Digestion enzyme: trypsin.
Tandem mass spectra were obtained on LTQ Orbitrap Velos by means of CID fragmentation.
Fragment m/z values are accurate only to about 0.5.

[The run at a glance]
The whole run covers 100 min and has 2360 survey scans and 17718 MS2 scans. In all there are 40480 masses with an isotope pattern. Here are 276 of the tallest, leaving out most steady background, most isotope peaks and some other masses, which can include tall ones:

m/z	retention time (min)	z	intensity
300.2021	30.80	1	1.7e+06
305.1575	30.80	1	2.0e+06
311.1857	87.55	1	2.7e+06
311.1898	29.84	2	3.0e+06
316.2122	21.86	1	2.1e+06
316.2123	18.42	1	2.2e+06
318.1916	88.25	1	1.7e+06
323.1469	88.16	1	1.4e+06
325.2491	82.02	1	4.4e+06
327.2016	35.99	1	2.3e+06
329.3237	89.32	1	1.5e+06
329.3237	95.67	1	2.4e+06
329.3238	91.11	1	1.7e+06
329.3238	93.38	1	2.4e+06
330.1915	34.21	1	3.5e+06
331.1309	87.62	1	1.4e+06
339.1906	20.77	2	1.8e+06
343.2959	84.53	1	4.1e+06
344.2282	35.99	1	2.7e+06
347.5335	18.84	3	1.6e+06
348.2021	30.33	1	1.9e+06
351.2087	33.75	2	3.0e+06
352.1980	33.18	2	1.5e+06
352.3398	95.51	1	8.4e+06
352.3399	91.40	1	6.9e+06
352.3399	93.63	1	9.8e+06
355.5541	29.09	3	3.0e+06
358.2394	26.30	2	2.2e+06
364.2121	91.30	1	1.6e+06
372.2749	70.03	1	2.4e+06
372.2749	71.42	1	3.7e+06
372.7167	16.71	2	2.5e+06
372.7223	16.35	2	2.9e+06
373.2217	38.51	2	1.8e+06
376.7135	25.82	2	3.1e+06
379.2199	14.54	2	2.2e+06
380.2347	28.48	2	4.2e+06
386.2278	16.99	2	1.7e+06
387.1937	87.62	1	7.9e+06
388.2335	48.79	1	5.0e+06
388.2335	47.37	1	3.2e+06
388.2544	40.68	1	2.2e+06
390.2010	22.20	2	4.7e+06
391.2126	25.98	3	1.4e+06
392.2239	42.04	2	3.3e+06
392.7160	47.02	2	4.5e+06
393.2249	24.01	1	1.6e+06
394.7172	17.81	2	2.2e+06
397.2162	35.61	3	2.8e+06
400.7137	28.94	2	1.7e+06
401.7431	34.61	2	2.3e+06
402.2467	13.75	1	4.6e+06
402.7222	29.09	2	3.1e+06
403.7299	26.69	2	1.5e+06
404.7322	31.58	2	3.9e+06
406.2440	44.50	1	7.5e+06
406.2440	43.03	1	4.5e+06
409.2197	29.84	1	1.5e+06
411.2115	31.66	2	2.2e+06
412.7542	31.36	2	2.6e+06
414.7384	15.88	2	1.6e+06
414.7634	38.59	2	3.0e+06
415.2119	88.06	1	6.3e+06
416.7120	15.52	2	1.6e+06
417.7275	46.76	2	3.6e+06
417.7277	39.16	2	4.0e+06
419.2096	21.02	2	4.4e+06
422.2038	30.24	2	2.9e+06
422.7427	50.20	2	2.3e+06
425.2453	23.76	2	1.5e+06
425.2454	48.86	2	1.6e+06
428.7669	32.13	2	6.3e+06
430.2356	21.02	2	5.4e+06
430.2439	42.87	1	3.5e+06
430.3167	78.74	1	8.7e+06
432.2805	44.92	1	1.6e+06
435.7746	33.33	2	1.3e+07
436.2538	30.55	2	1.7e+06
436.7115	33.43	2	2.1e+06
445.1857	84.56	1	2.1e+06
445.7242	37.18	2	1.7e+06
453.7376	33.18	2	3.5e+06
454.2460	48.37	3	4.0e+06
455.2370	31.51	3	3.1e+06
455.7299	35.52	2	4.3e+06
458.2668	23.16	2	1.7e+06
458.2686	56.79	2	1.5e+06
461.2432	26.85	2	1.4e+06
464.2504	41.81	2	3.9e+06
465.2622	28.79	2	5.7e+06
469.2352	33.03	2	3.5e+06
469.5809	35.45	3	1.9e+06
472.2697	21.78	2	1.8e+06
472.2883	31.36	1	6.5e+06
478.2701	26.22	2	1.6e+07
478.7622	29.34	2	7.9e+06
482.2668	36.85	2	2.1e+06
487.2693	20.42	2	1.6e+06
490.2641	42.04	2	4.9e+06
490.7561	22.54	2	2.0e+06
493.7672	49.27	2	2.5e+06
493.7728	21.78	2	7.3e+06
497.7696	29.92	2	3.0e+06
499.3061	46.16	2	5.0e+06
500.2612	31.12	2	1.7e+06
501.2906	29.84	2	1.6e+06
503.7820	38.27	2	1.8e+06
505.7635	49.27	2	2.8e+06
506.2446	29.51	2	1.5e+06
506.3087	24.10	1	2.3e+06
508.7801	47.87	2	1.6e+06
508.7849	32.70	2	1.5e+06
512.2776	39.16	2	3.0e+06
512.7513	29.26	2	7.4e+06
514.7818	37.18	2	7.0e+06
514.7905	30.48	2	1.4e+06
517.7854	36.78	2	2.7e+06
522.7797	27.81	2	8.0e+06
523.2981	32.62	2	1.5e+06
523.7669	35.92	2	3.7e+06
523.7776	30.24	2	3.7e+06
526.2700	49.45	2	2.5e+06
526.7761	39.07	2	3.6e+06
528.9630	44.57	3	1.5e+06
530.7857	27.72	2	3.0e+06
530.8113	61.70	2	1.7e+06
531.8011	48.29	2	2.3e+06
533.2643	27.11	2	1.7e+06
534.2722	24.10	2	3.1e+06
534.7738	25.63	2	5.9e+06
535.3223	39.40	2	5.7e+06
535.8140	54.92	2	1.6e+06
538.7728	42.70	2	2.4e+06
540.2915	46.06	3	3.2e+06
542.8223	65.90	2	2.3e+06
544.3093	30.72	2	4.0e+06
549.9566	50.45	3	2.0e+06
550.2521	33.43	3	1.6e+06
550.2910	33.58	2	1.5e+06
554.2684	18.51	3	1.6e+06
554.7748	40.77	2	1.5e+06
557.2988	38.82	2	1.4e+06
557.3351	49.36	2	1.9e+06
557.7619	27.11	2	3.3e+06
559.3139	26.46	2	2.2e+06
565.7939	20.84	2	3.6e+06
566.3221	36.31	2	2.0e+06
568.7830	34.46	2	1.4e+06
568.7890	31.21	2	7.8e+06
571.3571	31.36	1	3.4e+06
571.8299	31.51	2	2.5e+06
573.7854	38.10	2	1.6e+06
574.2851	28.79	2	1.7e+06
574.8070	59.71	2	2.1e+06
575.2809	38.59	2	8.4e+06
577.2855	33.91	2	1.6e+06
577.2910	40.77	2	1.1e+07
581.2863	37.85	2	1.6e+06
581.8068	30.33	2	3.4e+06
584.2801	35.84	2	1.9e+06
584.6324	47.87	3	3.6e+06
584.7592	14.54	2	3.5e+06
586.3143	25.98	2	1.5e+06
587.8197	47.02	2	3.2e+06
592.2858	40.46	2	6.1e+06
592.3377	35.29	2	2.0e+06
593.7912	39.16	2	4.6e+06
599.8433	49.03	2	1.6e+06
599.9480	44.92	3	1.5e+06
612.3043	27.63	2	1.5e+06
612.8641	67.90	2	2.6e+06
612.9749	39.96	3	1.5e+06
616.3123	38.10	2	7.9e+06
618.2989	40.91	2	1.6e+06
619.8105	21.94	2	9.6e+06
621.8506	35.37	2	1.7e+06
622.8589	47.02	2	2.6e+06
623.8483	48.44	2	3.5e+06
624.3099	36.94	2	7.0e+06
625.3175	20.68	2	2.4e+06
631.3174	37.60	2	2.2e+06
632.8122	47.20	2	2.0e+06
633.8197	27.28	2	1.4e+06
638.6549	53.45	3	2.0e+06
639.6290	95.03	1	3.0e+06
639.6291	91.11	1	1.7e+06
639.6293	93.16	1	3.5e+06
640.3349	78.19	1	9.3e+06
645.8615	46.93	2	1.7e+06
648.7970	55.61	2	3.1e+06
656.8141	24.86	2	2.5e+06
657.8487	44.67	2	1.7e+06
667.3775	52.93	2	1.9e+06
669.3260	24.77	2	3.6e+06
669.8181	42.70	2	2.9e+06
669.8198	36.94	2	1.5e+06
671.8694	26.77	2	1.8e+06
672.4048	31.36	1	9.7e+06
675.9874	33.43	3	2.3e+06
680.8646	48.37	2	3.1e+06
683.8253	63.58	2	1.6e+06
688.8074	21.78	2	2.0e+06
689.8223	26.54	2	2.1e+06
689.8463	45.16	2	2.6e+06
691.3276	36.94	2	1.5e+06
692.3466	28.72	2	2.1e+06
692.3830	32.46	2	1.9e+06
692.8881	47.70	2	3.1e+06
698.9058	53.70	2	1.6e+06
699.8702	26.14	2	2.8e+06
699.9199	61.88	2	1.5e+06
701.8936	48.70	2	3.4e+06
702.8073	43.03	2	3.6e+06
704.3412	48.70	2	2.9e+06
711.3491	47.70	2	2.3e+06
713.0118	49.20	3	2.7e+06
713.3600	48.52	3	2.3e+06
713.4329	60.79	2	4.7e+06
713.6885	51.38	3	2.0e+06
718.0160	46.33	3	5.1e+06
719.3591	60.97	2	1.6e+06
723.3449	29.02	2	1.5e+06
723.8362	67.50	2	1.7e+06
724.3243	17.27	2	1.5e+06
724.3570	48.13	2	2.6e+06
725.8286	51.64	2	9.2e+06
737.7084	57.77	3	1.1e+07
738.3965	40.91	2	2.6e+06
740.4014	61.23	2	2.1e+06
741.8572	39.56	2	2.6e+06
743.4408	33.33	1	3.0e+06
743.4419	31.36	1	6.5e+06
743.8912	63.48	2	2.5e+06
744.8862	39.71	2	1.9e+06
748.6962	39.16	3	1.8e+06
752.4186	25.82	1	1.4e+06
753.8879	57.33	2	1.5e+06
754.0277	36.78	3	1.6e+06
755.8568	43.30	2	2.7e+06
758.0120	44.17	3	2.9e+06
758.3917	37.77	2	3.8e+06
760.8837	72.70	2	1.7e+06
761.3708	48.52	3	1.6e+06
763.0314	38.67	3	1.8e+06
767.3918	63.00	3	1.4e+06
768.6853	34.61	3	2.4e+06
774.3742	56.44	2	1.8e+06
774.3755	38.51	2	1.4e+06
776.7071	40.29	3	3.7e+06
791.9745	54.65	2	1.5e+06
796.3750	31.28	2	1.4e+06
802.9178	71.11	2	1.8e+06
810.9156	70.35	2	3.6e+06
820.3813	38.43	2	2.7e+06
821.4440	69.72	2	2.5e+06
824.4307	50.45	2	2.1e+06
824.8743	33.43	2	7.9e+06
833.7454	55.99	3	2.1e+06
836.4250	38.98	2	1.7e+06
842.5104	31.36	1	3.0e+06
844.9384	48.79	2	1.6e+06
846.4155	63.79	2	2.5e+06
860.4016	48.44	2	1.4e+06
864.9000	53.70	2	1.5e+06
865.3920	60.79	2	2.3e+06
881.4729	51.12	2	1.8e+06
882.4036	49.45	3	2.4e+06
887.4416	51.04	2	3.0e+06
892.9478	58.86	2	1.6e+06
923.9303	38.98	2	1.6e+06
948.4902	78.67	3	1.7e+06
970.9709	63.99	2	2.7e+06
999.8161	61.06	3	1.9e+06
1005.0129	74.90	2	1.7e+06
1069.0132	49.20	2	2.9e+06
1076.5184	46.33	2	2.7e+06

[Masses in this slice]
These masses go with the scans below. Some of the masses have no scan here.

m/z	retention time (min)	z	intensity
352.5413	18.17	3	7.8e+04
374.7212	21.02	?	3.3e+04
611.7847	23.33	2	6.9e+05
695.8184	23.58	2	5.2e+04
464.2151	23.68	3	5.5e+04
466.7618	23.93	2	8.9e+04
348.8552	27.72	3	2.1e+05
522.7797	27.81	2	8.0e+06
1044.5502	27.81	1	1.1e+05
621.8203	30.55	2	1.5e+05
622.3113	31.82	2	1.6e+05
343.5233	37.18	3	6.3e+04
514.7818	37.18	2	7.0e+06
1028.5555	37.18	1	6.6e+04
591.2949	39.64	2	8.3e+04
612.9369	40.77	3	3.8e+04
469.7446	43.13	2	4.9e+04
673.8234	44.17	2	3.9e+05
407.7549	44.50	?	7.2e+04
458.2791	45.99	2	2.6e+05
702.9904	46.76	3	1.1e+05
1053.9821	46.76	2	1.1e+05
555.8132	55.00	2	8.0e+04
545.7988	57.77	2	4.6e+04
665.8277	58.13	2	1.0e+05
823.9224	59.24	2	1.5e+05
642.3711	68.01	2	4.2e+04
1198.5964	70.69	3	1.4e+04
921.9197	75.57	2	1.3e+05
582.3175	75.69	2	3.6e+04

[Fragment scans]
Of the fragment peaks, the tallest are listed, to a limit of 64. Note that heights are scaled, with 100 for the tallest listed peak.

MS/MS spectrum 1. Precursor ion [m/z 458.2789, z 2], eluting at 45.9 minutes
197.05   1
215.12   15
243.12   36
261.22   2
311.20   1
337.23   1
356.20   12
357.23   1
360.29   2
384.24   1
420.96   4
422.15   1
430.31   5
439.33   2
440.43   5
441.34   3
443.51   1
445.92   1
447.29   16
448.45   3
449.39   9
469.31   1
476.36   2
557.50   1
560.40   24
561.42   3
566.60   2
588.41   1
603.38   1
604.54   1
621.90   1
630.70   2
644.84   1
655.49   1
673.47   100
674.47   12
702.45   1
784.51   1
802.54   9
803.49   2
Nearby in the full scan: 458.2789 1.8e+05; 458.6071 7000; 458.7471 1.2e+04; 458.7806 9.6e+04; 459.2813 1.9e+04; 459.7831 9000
Rank 1: IELISVGGK (99%)
Fragment annotation:
a2	215.12
b2	243.12
b3	356.20
b3 isotope	357.23
y5-NH3	430.31
y5	447.29
y5 isotope	448.45
precursor-H2O++	449.39
y6	560.40
y6 isotope	561.42
y7	673.47
y7 isotope	674.47
y8	802.54
y8 isotope	803.49

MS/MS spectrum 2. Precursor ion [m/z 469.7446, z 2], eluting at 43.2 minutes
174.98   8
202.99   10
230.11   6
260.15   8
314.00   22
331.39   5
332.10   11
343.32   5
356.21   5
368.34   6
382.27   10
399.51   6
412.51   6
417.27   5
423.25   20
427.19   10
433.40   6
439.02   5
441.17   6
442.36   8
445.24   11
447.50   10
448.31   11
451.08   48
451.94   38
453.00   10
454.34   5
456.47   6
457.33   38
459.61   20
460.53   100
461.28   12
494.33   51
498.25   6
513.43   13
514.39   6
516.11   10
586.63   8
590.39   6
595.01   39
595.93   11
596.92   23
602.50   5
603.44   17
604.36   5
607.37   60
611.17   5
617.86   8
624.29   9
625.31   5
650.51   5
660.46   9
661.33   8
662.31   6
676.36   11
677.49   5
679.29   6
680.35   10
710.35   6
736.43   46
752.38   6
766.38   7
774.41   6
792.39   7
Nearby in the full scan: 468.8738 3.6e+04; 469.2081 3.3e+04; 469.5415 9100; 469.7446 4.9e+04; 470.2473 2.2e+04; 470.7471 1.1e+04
Rank 1: DSEIAYLK (99%)
Fragment annotation:
a2	174.98
b2	202.99
y2	260.15
b3-H2O	314.00
b3	332.10
y3	423.25
b4-H2O	427.19
b4	445.24
precursor-H2O++	460.53
y4	494.33
b5-H2O	498.25
b5	516.11
y5-NH3	590.39
y5	607.37
b6	679.29
y6	736.43
b7-H2O	774.41
b7	792.39

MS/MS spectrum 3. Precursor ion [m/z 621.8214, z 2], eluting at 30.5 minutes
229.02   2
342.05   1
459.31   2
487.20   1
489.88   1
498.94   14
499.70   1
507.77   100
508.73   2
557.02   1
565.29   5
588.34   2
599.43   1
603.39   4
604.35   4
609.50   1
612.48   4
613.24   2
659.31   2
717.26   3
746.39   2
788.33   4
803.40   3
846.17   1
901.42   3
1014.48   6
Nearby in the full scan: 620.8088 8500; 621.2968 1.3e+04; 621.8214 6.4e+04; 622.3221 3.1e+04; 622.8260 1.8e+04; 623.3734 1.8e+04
Rank 1: IDPNGSAEALQK (99%)
Fragment annotation:
y4	459.31
y10-H2O++	498.94
y10++	507.77
y11++	565.29
y5	588.34
y8	803.40
y10	1014.48

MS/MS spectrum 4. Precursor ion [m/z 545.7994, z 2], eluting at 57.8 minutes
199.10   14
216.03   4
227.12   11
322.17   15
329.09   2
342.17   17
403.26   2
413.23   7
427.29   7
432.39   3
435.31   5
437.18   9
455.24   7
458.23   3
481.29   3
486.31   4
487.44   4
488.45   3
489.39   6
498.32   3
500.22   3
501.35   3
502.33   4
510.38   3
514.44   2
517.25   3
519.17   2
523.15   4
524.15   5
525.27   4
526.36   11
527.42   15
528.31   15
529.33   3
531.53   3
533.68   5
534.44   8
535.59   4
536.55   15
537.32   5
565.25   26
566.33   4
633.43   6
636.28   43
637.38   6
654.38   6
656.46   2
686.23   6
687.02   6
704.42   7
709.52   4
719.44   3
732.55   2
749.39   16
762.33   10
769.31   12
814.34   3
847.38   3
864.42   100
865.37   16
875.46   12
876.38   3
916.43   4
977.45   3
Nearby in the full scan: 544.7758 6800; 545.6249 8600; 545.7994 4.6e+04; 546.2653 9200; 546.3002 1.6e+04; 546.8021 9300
Rank 1: IIDLAQDFR (99%)
Fragment annotation:
a2	199.10
b2	227.12
y2	322.17
b3	342.17
a4	427.29
y3	437.18
b4	455.24
a5	498.32
b5	526.36
precursor-H2O++	536.55
y4	565.25
y4 isotope	566.33
y5	636.28
b6	654.38
y6	749.39
b7	769.31
y7-NH3	847.38
y7	864.42
y7 isotope	865.37
b8	916.43
y8	977.45

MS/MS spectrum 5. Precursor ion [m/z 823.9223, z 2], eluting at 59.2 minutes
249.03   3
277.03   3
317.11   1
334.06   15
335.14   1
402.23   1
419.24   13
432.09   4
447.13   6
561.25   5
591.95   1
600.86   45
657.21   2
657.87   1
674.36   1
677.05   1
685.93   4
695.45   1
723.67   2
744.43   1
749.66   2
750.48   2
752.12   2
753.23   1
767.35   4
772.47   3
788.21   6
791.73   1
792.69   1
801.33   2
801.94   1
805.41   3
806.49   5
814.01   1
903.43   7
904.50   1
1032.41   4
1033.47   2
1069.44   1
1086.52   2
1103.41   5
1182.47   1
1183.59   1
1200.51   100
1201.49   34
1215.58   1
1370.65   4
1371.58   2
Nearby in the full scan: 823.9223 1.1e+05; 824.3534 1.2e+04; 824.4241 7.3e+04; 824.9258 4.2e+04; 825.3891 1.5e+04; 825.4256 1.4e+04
Rank 1: LYGLPAEDNIEGSIR (99%)
Fragment annotation:
a2	249.03
b2	277.03
b3	334.06
a4	419.24
y4	432.09
b4	447.13
y5	561.25
y11++	600.86
y13++	685.93
y14++	767.35
y7	788.21
y8	903.43
y8 isotope	904.50
y9	1032.41
y9 isotope	1033.47
y10	1103.41
y11	1200.51
y11 isotope	1201.49
y13	1370.65
y13 isotope	1371.58

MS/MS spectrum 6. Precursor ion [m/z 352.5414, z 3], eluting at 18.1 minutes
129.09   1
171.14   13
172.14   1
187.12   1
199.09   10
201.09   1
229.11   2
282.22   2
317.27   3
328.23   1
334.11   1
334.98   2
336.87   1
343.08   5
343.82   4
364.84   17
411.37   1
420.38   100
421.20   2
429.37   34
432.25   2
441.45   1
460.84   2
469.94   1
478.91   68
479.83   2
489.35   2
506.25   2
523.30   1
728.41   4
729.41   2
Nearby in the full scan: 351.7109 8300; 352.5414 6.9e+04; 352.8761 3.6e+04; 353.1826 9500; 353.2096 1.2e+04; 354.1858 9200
Rank 1: VVEPAKDGIK (99%)
Fragment annotation:
a2	171.14
b2	199.09
y3	317.27
y7++	364.84
y8-H2O++	420.38
y8++	429.37
y9++	478.91
y7	728.41
y7 isotope	729.41

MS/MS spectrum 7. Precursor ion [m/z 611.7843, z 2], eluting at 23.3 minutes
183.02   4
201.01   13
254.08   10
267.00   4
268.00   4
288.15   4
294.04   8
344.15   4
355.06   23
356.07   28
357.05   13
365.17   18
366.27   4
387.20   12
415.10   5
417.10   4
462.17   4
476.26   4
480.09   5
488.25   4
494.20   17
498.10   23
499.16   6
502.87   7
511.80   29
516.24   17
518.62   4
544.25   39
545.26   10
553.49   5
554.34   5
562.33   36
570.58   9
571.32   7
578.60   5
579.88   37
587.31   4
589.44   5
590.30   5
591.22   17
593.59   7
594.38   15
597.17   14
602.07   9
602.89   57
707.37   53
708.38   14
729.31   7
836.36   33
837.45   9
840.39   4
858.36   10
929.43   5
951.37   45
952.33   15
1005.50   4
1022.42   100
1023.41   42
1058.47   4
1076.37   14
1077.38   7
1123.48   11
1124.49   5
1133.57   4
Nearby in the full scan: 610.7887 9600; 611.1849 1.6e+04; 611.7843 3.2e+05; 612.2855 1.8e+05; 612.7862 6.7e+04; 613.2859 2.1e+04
Rank 1: VTADEVNEAM[+15.9949]K (99%)
Fragment annotation:
b2-H2O	183.02
b2	201.01
b3-H2O	254.08
y2	294.04
y3	365.17
y3 isotope	366.27
b4	387.20
a5	488.25
y4	494.20
b5-H2O	498.10
b5-H2O isotope	499.16
y9++	511.80
b5	516.24
y10++	562.33
a6	587.31
y5-H2O	590.30
y5-NH3	591.22
b6-H2O	597.17
precursor-H2O++	602.89
y6	707.37
y6 isotope	708.38
b7	729.31
y7	836.36
y7 isotope	837.45
b8-H2O	840.39
b8	858.36
b9	929.43
y8	951.37
y8 isotope	952.33
y9	1022.42
y9 isotope	1023.41
b10-H2O	1058.47
b10	1076.37
b10 isotope	1077.38
y10	1123.48
y10 isotope	1124.49

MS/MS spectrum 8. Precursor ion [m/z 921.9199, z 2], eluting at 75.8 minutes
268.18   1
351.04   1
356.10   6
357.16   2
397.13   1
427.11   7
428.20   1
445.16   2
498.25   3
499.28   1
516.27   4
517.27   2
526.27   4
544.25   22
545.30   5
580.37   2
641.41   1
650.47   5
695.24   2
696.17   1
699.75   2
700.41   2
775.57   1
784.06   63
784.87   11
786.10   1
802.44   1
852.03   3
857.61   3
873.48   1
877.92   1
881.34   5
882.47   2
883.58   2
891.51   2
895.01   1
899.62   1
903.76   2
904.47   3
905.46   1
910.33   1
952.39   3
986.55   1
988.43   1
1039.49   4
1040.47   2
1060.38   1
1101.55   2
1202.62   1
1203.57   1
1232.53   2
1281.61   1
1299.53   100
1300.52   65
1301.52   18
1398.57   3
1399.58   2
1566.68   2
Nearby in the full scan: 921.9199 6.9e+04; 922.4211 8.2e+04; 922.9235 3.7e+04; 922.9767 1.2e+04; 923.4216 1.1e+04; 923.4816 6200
Rank 1: EFPAVPYSAWDFNDGK (99%)
Fragment annotation:
b3-H2O	356.10
b3-H2O isotope	357.16
b4-H2O	427.11
b4-H2O isotope	428.20
b4	445.16
a5	516.27
b5-H2O	526.27
b5	544.25
b5 isotope	545.30
y11++	650.47
y6	695.24
y6 isotope	696.17
y12++	699.75
y14++	784.06
y15++	857.61
y7	881.34
y7 isotope	882.47
y8	952.39
y9	1039.49
y9 isotope	1040.47
y11	1299.53
y11 isotope	1300.52
y12	1398.57
y12 isotope	1399.58

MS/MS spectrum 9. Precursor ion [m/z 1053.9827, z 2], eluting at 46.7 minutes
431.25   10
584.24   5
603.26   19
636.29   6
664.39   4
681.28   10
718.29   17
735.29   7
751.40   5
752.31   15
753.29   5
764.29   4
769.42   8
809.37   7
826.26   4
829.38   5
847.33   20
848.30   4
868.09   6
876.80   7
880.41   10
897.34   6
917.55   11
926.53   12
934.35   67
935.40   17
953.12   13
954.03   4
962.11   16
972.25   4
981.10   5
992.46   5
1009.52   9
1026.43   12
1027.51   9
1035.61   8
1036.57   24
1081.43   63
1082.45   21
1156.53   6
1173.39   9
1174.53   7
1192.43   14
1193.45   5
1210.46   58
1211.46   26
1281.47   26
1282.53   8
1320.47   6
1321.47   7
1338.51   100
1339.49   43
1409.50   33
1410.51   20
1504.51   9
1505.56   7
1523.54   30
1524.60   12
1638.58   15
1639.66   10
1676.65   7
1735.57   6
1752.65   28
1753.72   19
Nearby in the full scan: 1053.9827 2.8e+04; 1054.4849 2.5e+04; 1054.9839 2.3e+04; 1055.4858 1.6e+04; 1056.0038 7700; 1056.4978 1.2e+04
Rank 1: LAAVNDNAGAEFSEDGDGNLK (99%)
Fragment annotation:
y4	431.25
b6	584.24
y6	603.26
b7-NH3	681.28
y7	718.29
b8-H2O	751.40
b8-NH3	752.31
b8-NH3 isotope	753.29
b8	769.42
b9-NH3	809.37
b9	826.26
y8-H2O	829.38
y8	847.33
y8 isotope	848.30
y17++	876.80
b10-NH3	880.41
b10	897.34
y18-H2O++	917.55
y18++	926.53
y9	934.35
y9 isotope	935.40
y19++	962.11
b11	1026.43
b11 isotope	1027.51
y10	1081.43
y10 isotope	1082.45
b12-NH3	1156.53
b12	1173.39
b12 isotope	1174.53
y11-H2O	1192.43
y11	1210.46
y11 isotope	1211.46
y12	1281.47
y12 isotope	1282.53
y13-H2O	1320.47
y13-NH3	1321.47
y13	1338.51
y13 isotope	1339.49
y14	1409.50
y14 isotope	1410.51
b15	1504.51
y15	1523.54
y15 isotope	1524.60
y16	1638.58
y16 isotope	1639.66
b17	1676.65
y17-NH3	1735.57
y17	1752.65
y17 isotope	1753.72

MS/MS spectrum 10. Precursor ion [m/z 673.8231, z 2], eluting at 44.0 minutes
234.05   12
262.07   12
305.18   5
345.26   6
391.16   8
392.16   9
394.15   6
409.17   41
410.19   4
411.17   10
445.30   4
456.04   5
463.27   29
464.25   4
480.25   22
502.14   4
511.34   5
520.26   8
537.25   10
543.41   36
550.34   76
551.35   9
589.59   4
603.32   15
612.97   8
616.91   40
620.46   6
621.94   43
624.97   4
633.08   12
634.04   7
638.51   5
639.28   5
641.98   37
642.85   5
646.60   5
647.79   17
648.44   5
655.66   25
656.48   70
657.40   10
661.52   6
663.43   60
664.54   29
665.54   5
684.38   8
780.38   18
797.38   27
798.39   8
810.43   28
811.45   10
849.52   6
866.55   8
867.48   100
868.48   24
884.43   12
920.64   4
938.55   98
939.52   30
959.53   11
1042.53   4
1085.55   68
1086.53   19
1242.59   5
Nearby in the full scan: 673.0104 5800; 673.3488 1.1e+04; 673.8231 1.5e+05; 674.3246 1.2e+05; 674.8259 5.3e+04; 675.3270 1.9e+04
Rank 1: NFM[+15.9949]AGFISGTTGK (99%)
Fragment annotation:
a2	234.05
b2	262.07
y3	305.18
b3-H2O	391.16
b3-NH3	392.16
b3	409.17
b3 isotope	410.19
y5-H2O	445.30
y5	463.27
y5 isotope	464.25
b4	480.25
b5-NH3	520.26
b5	537.25
y11++	543.41
y6	550.34
y6 isotope	551.35
y12++	616.91
y7	663.43
y7 isotope	664.54
b6	684.38
b7-NH3	780.38
b7	797.38
b7 isotope	798.39
y8	810.43
y8 isotope	811.45
y9-H2O	849.52
b8-H2O	866.55
y9	867.48
y9 isotope	868.48
b8	884.43
y10-H2O	920.64
y10	938.55
y10 isotope	939.52
b10	1042.53
y11	1085.55
y11 isotope	1086.53

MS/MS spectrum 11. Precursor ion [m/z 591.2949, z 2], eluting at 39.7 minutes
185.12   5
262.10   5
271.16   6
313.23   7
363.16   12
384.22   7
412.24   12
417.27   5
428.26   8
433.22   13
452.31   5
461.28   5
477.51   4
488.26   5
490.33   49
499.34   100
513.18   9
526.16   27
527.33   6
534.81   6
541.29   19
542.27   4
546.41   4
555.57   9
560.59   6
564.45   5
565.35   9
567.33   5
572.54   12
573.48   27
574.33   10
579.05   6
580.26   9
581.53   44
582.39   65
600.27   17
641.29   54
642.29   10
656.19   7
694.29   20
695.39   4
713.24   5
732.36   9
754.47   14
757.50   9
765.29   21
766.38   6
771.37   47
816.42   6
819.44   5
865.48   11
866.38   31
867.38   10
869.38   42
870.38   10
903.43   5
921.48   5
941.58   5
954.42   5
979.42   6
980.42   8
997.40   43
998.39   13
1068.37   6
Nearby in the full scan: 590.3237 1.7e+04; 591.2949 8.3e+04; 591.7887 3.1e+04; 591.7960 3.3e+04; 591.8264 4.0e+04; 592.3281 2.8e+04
Rank 1: ALQDIDYTSR (99%)
Fragment annotation:
b2	185.12
y2	262.10
b3	313.23
y3	363.16
b4	428.26
y8-H2O++	490.33
y8++	499.34
y4	526.16
y4 isotope	527.33
b5	541.29
b5 isotope	542.27
precursor-H2O++	582.39
y5	641.29
y5 isotope	642.29
b6	656.19
y6	754.47
b7	819.44
y7	869.38
y7 isotope	870.38
b8-NH3	903.43
y8-NH3	980.42
y8	997.40
y8 isotope	998.39

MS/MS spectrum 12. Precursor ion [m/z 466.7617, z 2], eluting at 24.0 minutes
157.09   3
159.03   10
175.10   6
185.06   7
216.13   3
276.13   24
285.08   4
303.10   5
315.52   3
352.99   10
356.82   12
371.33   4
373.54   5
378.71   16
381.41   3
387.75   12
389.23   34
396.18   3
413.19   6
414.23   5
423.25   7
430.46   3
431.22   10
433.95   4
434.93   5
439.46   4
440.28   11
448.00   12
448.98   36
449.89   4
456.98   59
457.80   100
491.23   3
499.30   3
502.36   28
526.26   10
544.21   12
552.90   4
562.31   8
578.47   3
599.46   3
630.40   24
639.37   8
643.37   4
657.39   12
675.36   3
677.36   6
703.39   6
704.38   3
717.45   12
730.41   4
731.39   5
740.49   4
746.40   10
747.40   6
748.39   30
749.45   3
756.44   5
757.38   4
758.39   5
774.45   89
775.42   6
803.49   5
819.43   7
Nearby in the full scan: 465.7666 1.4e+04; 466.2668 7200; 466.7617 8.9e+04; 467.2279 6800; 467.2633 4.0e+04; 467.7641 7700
Rank 1: SAGSQILTR (99%)
Fragment annotation:
y1-H2O	157.09
b2	159.03
y1	175.10
b3	216.13
y2	276.13
b4-H2O	285.08
b4	303.10
y3-H2O	371.33
y7-H2O++	378.71
y7++	387.75
y3	389.23
b5-H2O	413.19
b5	431.22
precursor-H2O++	457.80
y4	502.36
b6-H2O	526.26
b6	544.21
y5	630.40
b7-H2O	639.37
b7	657.39
y6	717.45
a8	730.41
b8-H2O	740.49
y7-H2O	756.44
b8	758.39
y7	774.45
y7 isotope	775.42

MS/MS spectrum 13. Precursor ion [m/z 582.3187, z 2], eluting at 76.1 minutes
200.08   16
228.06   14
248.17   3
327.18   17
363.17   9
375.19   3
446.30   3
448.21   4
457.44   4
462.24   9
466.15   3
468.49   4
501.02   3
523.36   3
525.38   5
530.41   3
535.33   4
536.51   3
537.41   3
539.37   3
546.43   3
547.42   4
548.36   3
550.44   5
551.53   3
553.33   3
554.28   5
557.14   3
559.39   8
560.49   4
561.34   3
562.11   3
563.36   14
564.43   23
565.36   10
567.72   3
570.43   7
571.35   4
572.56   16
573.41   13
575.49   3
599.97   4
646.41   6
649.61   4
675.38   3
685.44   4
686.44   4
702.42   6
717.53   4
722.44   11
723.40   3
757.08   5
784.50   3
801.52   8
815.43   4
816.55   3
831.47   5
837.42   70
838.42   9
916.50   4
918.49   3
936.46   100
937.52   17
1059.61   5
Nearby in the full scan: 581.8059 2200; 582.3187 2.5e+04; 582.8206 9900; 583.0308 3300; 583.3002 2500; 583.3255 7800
Rank 1: NLVDFLVDTK (99%)
Fragment annotation:
a2	200.08
b2	228.06
y2	248.17
b3	327.18
y3	363.17
y4	462.24
y9++	525.38
b6	702.42
y6	722.44
y6 isotope	723.40
b7-NH3	784.50
b7	801.52
y7	837.42
y7 isotope	838.42
b8	916.50
y8-H2O	918.49
y8	936.46
y8 isotope	937.52

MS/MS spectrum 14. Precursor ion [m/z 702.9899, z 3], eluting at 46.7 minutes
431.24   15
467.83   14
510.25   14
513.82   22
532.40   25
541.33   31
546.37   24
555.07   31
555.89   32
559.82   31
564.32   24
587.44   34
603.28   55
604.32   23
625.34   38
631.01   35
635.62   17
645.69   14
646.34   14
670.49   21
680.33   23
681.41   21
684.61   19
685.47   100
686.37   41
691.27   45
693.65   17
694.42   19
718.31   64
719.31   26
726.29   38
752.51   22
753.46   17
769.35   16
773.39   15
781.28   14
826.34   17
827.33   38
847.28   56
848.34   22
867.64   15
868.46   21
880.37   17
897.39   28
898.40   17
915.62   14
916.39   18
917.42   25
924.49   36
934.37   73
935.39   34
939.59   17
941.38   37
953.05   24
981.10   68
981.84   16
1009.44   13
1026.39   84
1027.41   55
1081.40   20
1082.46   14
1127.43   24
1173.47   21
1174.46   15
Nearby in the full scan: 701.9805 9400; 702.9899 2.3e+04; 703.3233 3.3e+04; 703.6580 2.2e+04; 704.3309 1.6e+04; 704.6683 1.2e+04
The same neutral mass as scan 9, in a different charge state and at about the same time. Shared peaks include that scan's b11, b12, y4, y6, y7, y8, y9 and y10.
Rank 1: LAAVNDNAGAEFSEDGDGNLK (99%)
Fragment annotation:
y4	431.24
y9++	467.83
b11++	513.82
y10++	541.33
y5	546.37
b12++	587.44
y6	603.28
y6 isotope	604.32
b13++	631.01
b7-H2O	680.33
y7	718.31
y7 isotope	719.31
b8	769.35
b16++	781.28
b9	826.34
y8	847.28
y8 isotope	848.34
b10	897.39
b10 isotope	898.40
y9-H2O	916.39
y18-H2O++ or y9-NH3	917.42
b19++	924.49
y9	934.37
y9 isotope	935.39
b20++	981.10
b11	1026.39
b11 isotope	1027.41
y10	1081.40
y10 isotope	1082.46
b12	1173.47
b12 isotope	1174.46

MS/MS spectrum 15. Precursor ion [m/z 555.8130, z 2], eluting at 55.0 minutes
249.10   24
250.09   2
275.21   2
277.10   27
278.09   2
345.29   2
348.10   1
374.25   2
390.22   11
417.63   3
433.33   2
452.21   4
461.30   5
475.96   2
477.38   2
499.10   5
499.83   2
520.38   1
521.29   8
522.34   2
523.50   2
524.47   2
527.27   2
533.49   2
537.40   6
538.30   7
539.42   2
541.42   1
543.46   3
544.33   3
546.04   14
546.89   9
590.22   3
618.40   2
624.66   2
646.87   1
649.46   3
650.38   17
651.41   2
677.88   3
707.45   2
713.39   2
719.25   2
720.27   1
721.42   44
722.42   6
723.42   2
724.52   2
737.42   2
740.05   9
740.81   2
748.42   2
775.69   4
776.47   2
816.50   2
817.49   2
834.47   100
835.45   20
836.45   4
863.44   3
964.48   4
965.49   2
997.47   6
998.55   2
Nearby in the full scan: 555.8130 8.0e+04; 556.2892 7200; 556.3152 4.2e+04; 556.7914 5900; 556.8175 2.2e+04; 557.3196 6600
Rank 1: IYLAEFVQK (99%)
Fragment annotation:
a2	249.10
b2	277.10
y3	374.25
b3	390.22
b4	461.30
y4	521.29
y4 isotope	522.34
b5	590.22
y5	650.38
y5 isotope	651.41
y6	721.42
y6 isotope	722.42
b6	737.42
y7-H2O	816.50
y7	834.47
y7 isotope	835.45
b7	836.45
b8	964.48
b8 isotope	965.49
y8	997.47
y8 isotope	998.55

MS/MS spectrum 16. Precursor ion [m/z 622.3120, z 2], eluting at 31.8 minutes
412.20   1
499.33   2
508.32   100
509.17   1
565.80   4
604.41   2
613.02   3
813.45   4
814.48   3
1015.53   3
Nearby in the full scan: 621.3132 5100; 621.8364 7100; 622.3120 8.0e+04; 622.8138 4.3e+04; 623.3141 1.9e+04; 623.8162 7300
Rank 1: IDPN[+0.9840]GSAEALQK (45%); alternatively something else (55%)
Fragment annotation:
y10-H2O++	499.33
y10++	508.32
y11++	565.80
y10	1015.53

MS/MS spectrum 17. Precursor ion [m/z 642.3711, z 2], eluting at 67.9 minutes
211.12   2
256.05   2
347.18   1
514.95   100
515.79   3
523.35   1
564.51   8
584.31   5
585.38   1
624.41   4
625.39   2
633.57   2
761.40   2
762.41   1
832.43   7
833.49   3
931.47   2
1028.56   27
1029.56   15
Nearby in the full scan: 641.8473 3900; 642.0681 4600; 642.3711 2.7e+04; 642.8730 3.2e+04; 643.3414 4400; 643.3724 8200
Rank 1: VGVPVADWISIK (99%)
Fragment annotation:
y3	347.18
y9++	514.95
b6	523.35
y10++	564.51
precursor-H2O++	633.57
y6	761.40
y6 isotope	762.41
y7	832.43
y7 isotope	833.49
y8	931.47
y9	1028.56
y9 isotope	1029.56

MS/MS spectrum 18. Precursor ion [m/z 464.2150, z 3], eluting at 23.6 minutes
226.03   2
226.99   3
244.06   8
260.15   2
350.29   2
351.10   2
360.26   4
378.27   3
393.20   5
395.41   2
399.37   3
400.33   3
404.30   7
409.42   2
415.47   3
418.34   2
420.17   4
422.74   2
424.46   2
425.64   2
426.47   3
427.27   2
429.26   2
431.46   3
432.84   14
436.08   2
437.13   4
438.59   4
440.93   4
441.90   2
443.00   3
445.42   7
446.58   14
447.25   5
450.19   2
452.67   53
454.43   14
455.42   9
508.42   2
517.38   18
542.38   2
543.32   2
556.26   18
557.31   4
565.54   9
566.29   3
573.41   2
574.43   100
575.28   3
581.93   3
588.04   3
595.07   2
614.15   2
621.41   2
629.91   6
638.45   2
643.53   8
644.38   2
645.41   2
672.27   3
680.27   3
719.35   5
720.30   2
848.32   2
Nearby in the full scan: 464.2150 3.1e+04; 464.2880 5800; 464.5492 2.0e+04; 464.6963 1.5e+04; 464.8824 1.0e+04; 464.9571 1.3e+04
Rank 1: DQNGKEYYM[+15.9949]VK (99%)
Fragment annotation:
b2-H2O	226.03
b2	244.06
y5++	360.26
y3	393.20
y8++	517.38
y4	556.26
y4 isotope	557.31
y9-H2O++	565.54
b9++	573.41
y9++	574.43
b6	672.27
y5	719.35
y5 isotope	720.30
y6	848.32

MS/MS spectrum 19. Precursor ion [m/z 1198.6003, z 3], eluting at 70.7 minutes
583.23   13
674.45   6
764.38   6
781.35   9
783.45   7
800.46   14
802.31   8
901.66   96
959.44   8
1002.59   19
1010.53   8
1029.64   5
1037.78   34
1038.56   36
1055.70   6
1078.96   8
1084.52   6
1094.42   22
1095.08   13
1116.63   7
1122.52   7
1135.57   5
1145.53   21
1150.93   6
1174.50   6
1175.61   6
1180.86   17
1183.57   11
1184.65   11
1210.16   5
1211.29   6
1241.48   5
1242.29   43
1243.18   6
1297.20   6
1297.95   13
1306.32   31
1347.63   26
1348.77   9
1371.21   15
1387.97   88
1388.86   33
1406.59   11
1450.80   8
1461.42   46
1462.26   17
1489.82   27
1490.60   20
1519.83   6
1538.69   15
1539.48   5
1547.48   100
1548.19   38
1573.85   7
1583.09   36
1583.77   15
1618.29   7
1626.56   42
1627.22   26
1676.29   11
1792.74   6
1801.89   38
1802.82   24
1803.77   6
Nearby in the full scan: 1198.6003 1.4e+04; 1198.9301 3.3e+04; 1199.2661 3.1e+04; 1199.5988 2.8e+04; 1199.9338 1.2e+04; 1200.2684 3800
Rank 1: AATVSAN[+0.9840]GFYQVPVIASDPQNDGVEFDKGALAAAAK (95%)
Fragment annotation:
y14++	674.45
y9-NH3	783.45
y9	800.46
b9-H2O	802.31
y18++	901.66
y19++	959.44
y20++	1002.59
y21++	1037.78
y31+++	1055.70
y32+++	1084.52
y22++ or b11-NH3	1094.42
y12-NH3	1174.50
y24-H2O++	1183.57
y25++	1242.29
y26-H2O++	1297.20
y26++	1306.32
y14	1347.63
y14 isotope	1348.77
y27++	1387.97
b14	1406.59
y28++	1461.42
y29++	1489.82
b15	1519.83
y30-NH3++ or y30-H2O++	1538.69
y30++	1547.48
y31++	1583.09
y32++	1626.56
y33++	1676.29
b18	1792.74
y18	1801.89
y18 isotope	1802.82

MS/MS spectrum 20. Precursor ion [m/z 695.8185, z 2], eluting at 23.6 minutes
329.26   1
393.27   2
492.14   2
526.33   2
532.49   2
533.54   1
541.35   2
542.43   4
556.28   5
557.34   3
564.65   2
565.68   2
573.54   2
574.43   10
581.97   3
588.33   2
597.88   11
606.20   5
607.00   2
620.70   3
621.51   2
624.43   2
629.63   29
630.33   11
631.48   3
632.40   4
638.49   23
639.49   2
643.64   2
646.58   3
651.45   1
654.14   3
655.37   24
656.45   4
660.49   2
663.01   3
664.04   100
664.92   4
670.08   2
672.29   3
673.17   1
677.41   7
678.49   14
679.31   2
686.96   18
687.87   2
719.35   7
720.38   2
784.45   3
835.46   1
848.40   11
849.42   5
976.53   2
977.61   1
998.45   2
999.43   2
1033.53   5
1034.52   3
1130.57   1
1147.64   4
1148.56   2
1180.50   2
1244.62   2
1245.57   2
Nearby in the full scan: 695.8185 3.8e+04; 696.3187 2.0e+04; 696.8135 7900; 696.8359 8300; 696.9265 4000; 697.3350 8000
Same neutral mass as scan 18, in a different charge state and at about the same time. Recurring here: scan 18's b6, y3, y4, y5, y6 and y9++.
Rank 1: DQNGKEYYM[+15.9949]VK (99%)
Fragment annotation:
y3	393.27
y4	556.28
y9++	574.43
y10++	638.49
b6-NH3	655.37
b6-NH3 isotope	656.45
b6	672.29
b6 isotope	673.17
precursor-H2O++	686.96
y5	719.35
y5 isotope	720.38
y6	848.40
y6 isotope	849.42
y7	976.53
y7 isotope	977.61
b8	998.45
b8 isotope	999.43
y8	1033.53
y8 isotope	1034.52
y9	1147.64
y9 isotope	1148.56
b10	1244.62
b10 isotope	1245.57

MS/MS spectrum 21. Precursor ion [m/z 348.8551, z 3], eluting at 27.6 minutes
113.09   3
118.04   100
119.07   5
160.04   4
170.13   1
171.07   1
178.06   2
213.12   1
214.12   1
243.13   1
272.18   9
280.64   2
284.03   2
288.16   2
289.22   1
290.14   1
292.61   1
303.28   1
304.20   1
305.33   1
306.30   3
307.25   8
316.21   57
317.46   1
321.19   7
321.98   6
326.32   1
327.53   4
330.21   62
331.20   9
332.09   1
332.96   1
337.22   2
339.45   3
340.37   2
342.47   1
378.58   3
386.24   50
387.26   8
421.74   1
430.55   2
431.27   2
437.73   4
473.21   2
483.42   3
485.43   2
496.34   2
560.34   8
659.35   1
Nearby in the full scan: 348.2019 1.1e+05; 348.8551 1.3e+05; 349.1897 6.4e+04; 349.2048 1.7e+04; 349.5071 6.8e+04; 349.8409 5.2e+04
Rank 1: VAIM[+15.9949]EVNPR (99%)
Fragment annotation:
y2	272.18
b6-H2O++	321.19
b6++	330.21
y3	386.24
b4	431.27
y7++	437.73
b5	560.34

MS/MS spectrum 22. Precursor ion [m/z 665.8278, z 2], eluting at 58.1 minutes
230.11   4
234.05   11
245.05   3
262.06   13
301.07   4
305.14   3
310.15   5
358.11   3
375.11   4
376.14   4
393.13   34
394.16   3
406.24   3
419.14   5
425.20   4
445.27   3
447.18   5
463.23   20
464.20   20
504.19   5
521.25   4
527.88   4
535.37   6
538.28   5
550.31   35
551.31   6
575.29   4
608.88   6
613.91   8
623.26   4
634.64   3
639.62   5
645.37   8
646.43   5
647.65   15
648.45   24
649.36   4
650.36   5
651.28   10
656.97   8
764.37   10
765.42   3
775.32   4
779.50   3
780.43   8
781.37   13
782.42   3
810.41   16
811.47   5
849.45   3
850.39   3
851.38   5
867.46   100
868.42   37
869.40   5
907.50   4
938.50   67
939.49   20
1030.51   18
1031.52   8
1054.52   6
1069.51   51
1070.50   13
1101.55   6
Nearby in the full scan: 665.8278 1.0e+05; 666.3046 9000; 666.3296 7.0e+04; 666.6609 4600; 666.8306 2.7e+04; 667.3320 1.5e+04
Compared with scan 10, the neutral mass is about 15.99 Da lighter. Recurring here: scan 10's b2, y3, y5, y6, y8, y9 and y10. Shifted by that mass: that scan's b3 to 393.13, b4 to 464.20, b5 to 521.25, b7 to 781.37, y11 to 1069.51.
Rank 1: NFMAGFISGTTGK (99%)
Fragment annotation:
a2	234.05
b2-NH3	245.05
b2	262.06
y3	305.14
b3-H2O	375.11
b3	393.13
b3 isotope	394.16
y4	406.24
y5-H2O	445.27
b4-NH3	447.18
y5	463.23
b4	464.20
b5-NH3	504.19
b5	521.25
y11++	535.37
y6	550.31
y6 isotope	551.31
y12++	608.88
y7-H2O	645.37
b6-H2O	650.36
b6-NH3	651.28
precursor-H2O++	656.97
b7-NH3	764.37
b7-NH3 isotope	765.42
b7	781.37
b7 isotope	782.42
y8	810.41
y8 isotope	811.47
y9-H2O	849.45
b8-NH3	851.38
y9	867.46
b9-H2O	907.50
y10	938.50
y10 isotope	939.49
y11	1069.51
y11 isotope	1070.50

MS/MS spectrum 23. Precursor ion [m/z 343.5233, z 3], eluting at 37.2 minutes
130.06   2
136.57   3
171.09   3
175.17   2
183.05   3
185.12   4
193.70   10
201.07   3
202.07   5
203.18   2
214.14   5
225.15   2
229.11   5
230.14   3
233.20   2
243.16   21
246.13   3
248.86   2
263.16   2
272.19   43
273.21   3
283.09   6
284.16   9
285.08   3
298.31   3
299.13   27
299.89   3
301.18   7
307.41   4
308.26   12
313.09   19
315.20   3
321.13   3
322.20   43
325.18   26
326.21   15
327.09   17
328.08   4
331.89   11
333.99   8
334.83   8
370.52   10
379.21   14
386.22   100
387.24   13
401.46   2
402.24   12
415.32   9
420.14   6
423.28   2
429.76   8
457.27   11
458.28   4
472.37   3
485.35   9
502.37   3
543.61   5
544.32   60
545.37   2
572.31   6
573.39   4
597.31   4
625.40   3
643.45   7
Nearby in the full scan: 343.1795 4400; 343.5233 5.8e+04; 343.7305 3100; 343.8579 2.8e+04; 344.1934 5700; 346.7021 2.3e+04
Against scan 21, this peptide measures about 16.00 Da lighter. Shared peaks include scan 21's y2 and y3. Moved by the same mass, divided by the ion's charge: scan 21's b4 to 415.32, b5 to 544.32, b6++ to 322.20, y7++ to 429.76.
Rank 1: VAIMEVNPR (99%)
Fragment annotation:
b2	171.09
y1	175.17
y3++	193.70
y4++	243.16
y2	272.19
b3	284.16
b6++	322.20
b7++	379.21
y3	386.22
y3 isotope	387.24
b4	415.32
y7++	429.76
y4	485.35
b5	544.32
b5 isotope	545.37
b6	643.45

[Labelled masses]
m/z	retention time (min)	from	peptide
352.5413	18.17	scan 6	VVEPAKDGIK
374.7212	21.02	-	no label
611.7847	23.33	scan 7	VTADEVNEAM[+15.9949]K
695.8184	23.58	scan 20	DQNGKEYYM[+15.9949]VK
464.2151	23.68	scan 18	DQNGKEYYM[+15.9949]VK
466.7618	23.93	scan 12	SAGSQILTR
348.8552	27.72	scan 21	VAIM[+15.9949]EVNPR
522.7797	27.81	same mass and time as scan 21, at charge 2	VAIM[+15.9949]EVNPR
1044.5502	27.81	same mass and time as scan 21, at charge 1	VAIM[+15.9949]EVNPR
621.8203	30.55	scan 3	IDPNGSAEALQK
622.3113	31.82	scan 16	IDPN[+0.9840]GSAEALQK (only a guess)
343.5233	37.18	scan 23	VAIMEVNPR
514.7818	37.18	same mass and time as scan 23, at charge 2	VAIMEVNPR
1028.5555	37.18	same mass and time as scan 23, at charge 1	VAIMEVNPR
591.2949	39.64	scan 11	ALQDIDYTSR
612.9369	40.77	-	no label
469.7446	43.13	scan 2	DSEIAYLK
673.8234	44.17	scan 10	NFM[+15.9949]AGFISGTTGK
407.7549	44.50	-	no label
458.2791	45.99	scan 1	IELISVGGK
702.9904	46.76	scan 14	LAAVNDNAGAEFSEDGDGNLK
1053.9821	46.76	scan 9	LAAVNDNAGAEFSEDGDGNLK
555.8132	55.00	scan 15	IYLAEFVQK
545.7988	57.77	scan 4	IIDLAQDFR
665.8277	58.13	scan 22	NFMAGFISGTTGK
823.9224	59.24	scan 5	LYGLPAEDNIEGSIR
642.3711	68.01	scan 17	VGVPVADWISIK
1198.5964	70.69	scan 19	AATVSAN[+0.9840]GFYQVPVIASDPQNDGVEFDKGALAAAAK
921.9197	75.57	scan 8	EFPAVPYSAWDFNDGK
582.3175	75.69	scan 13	NLVDFLVDTK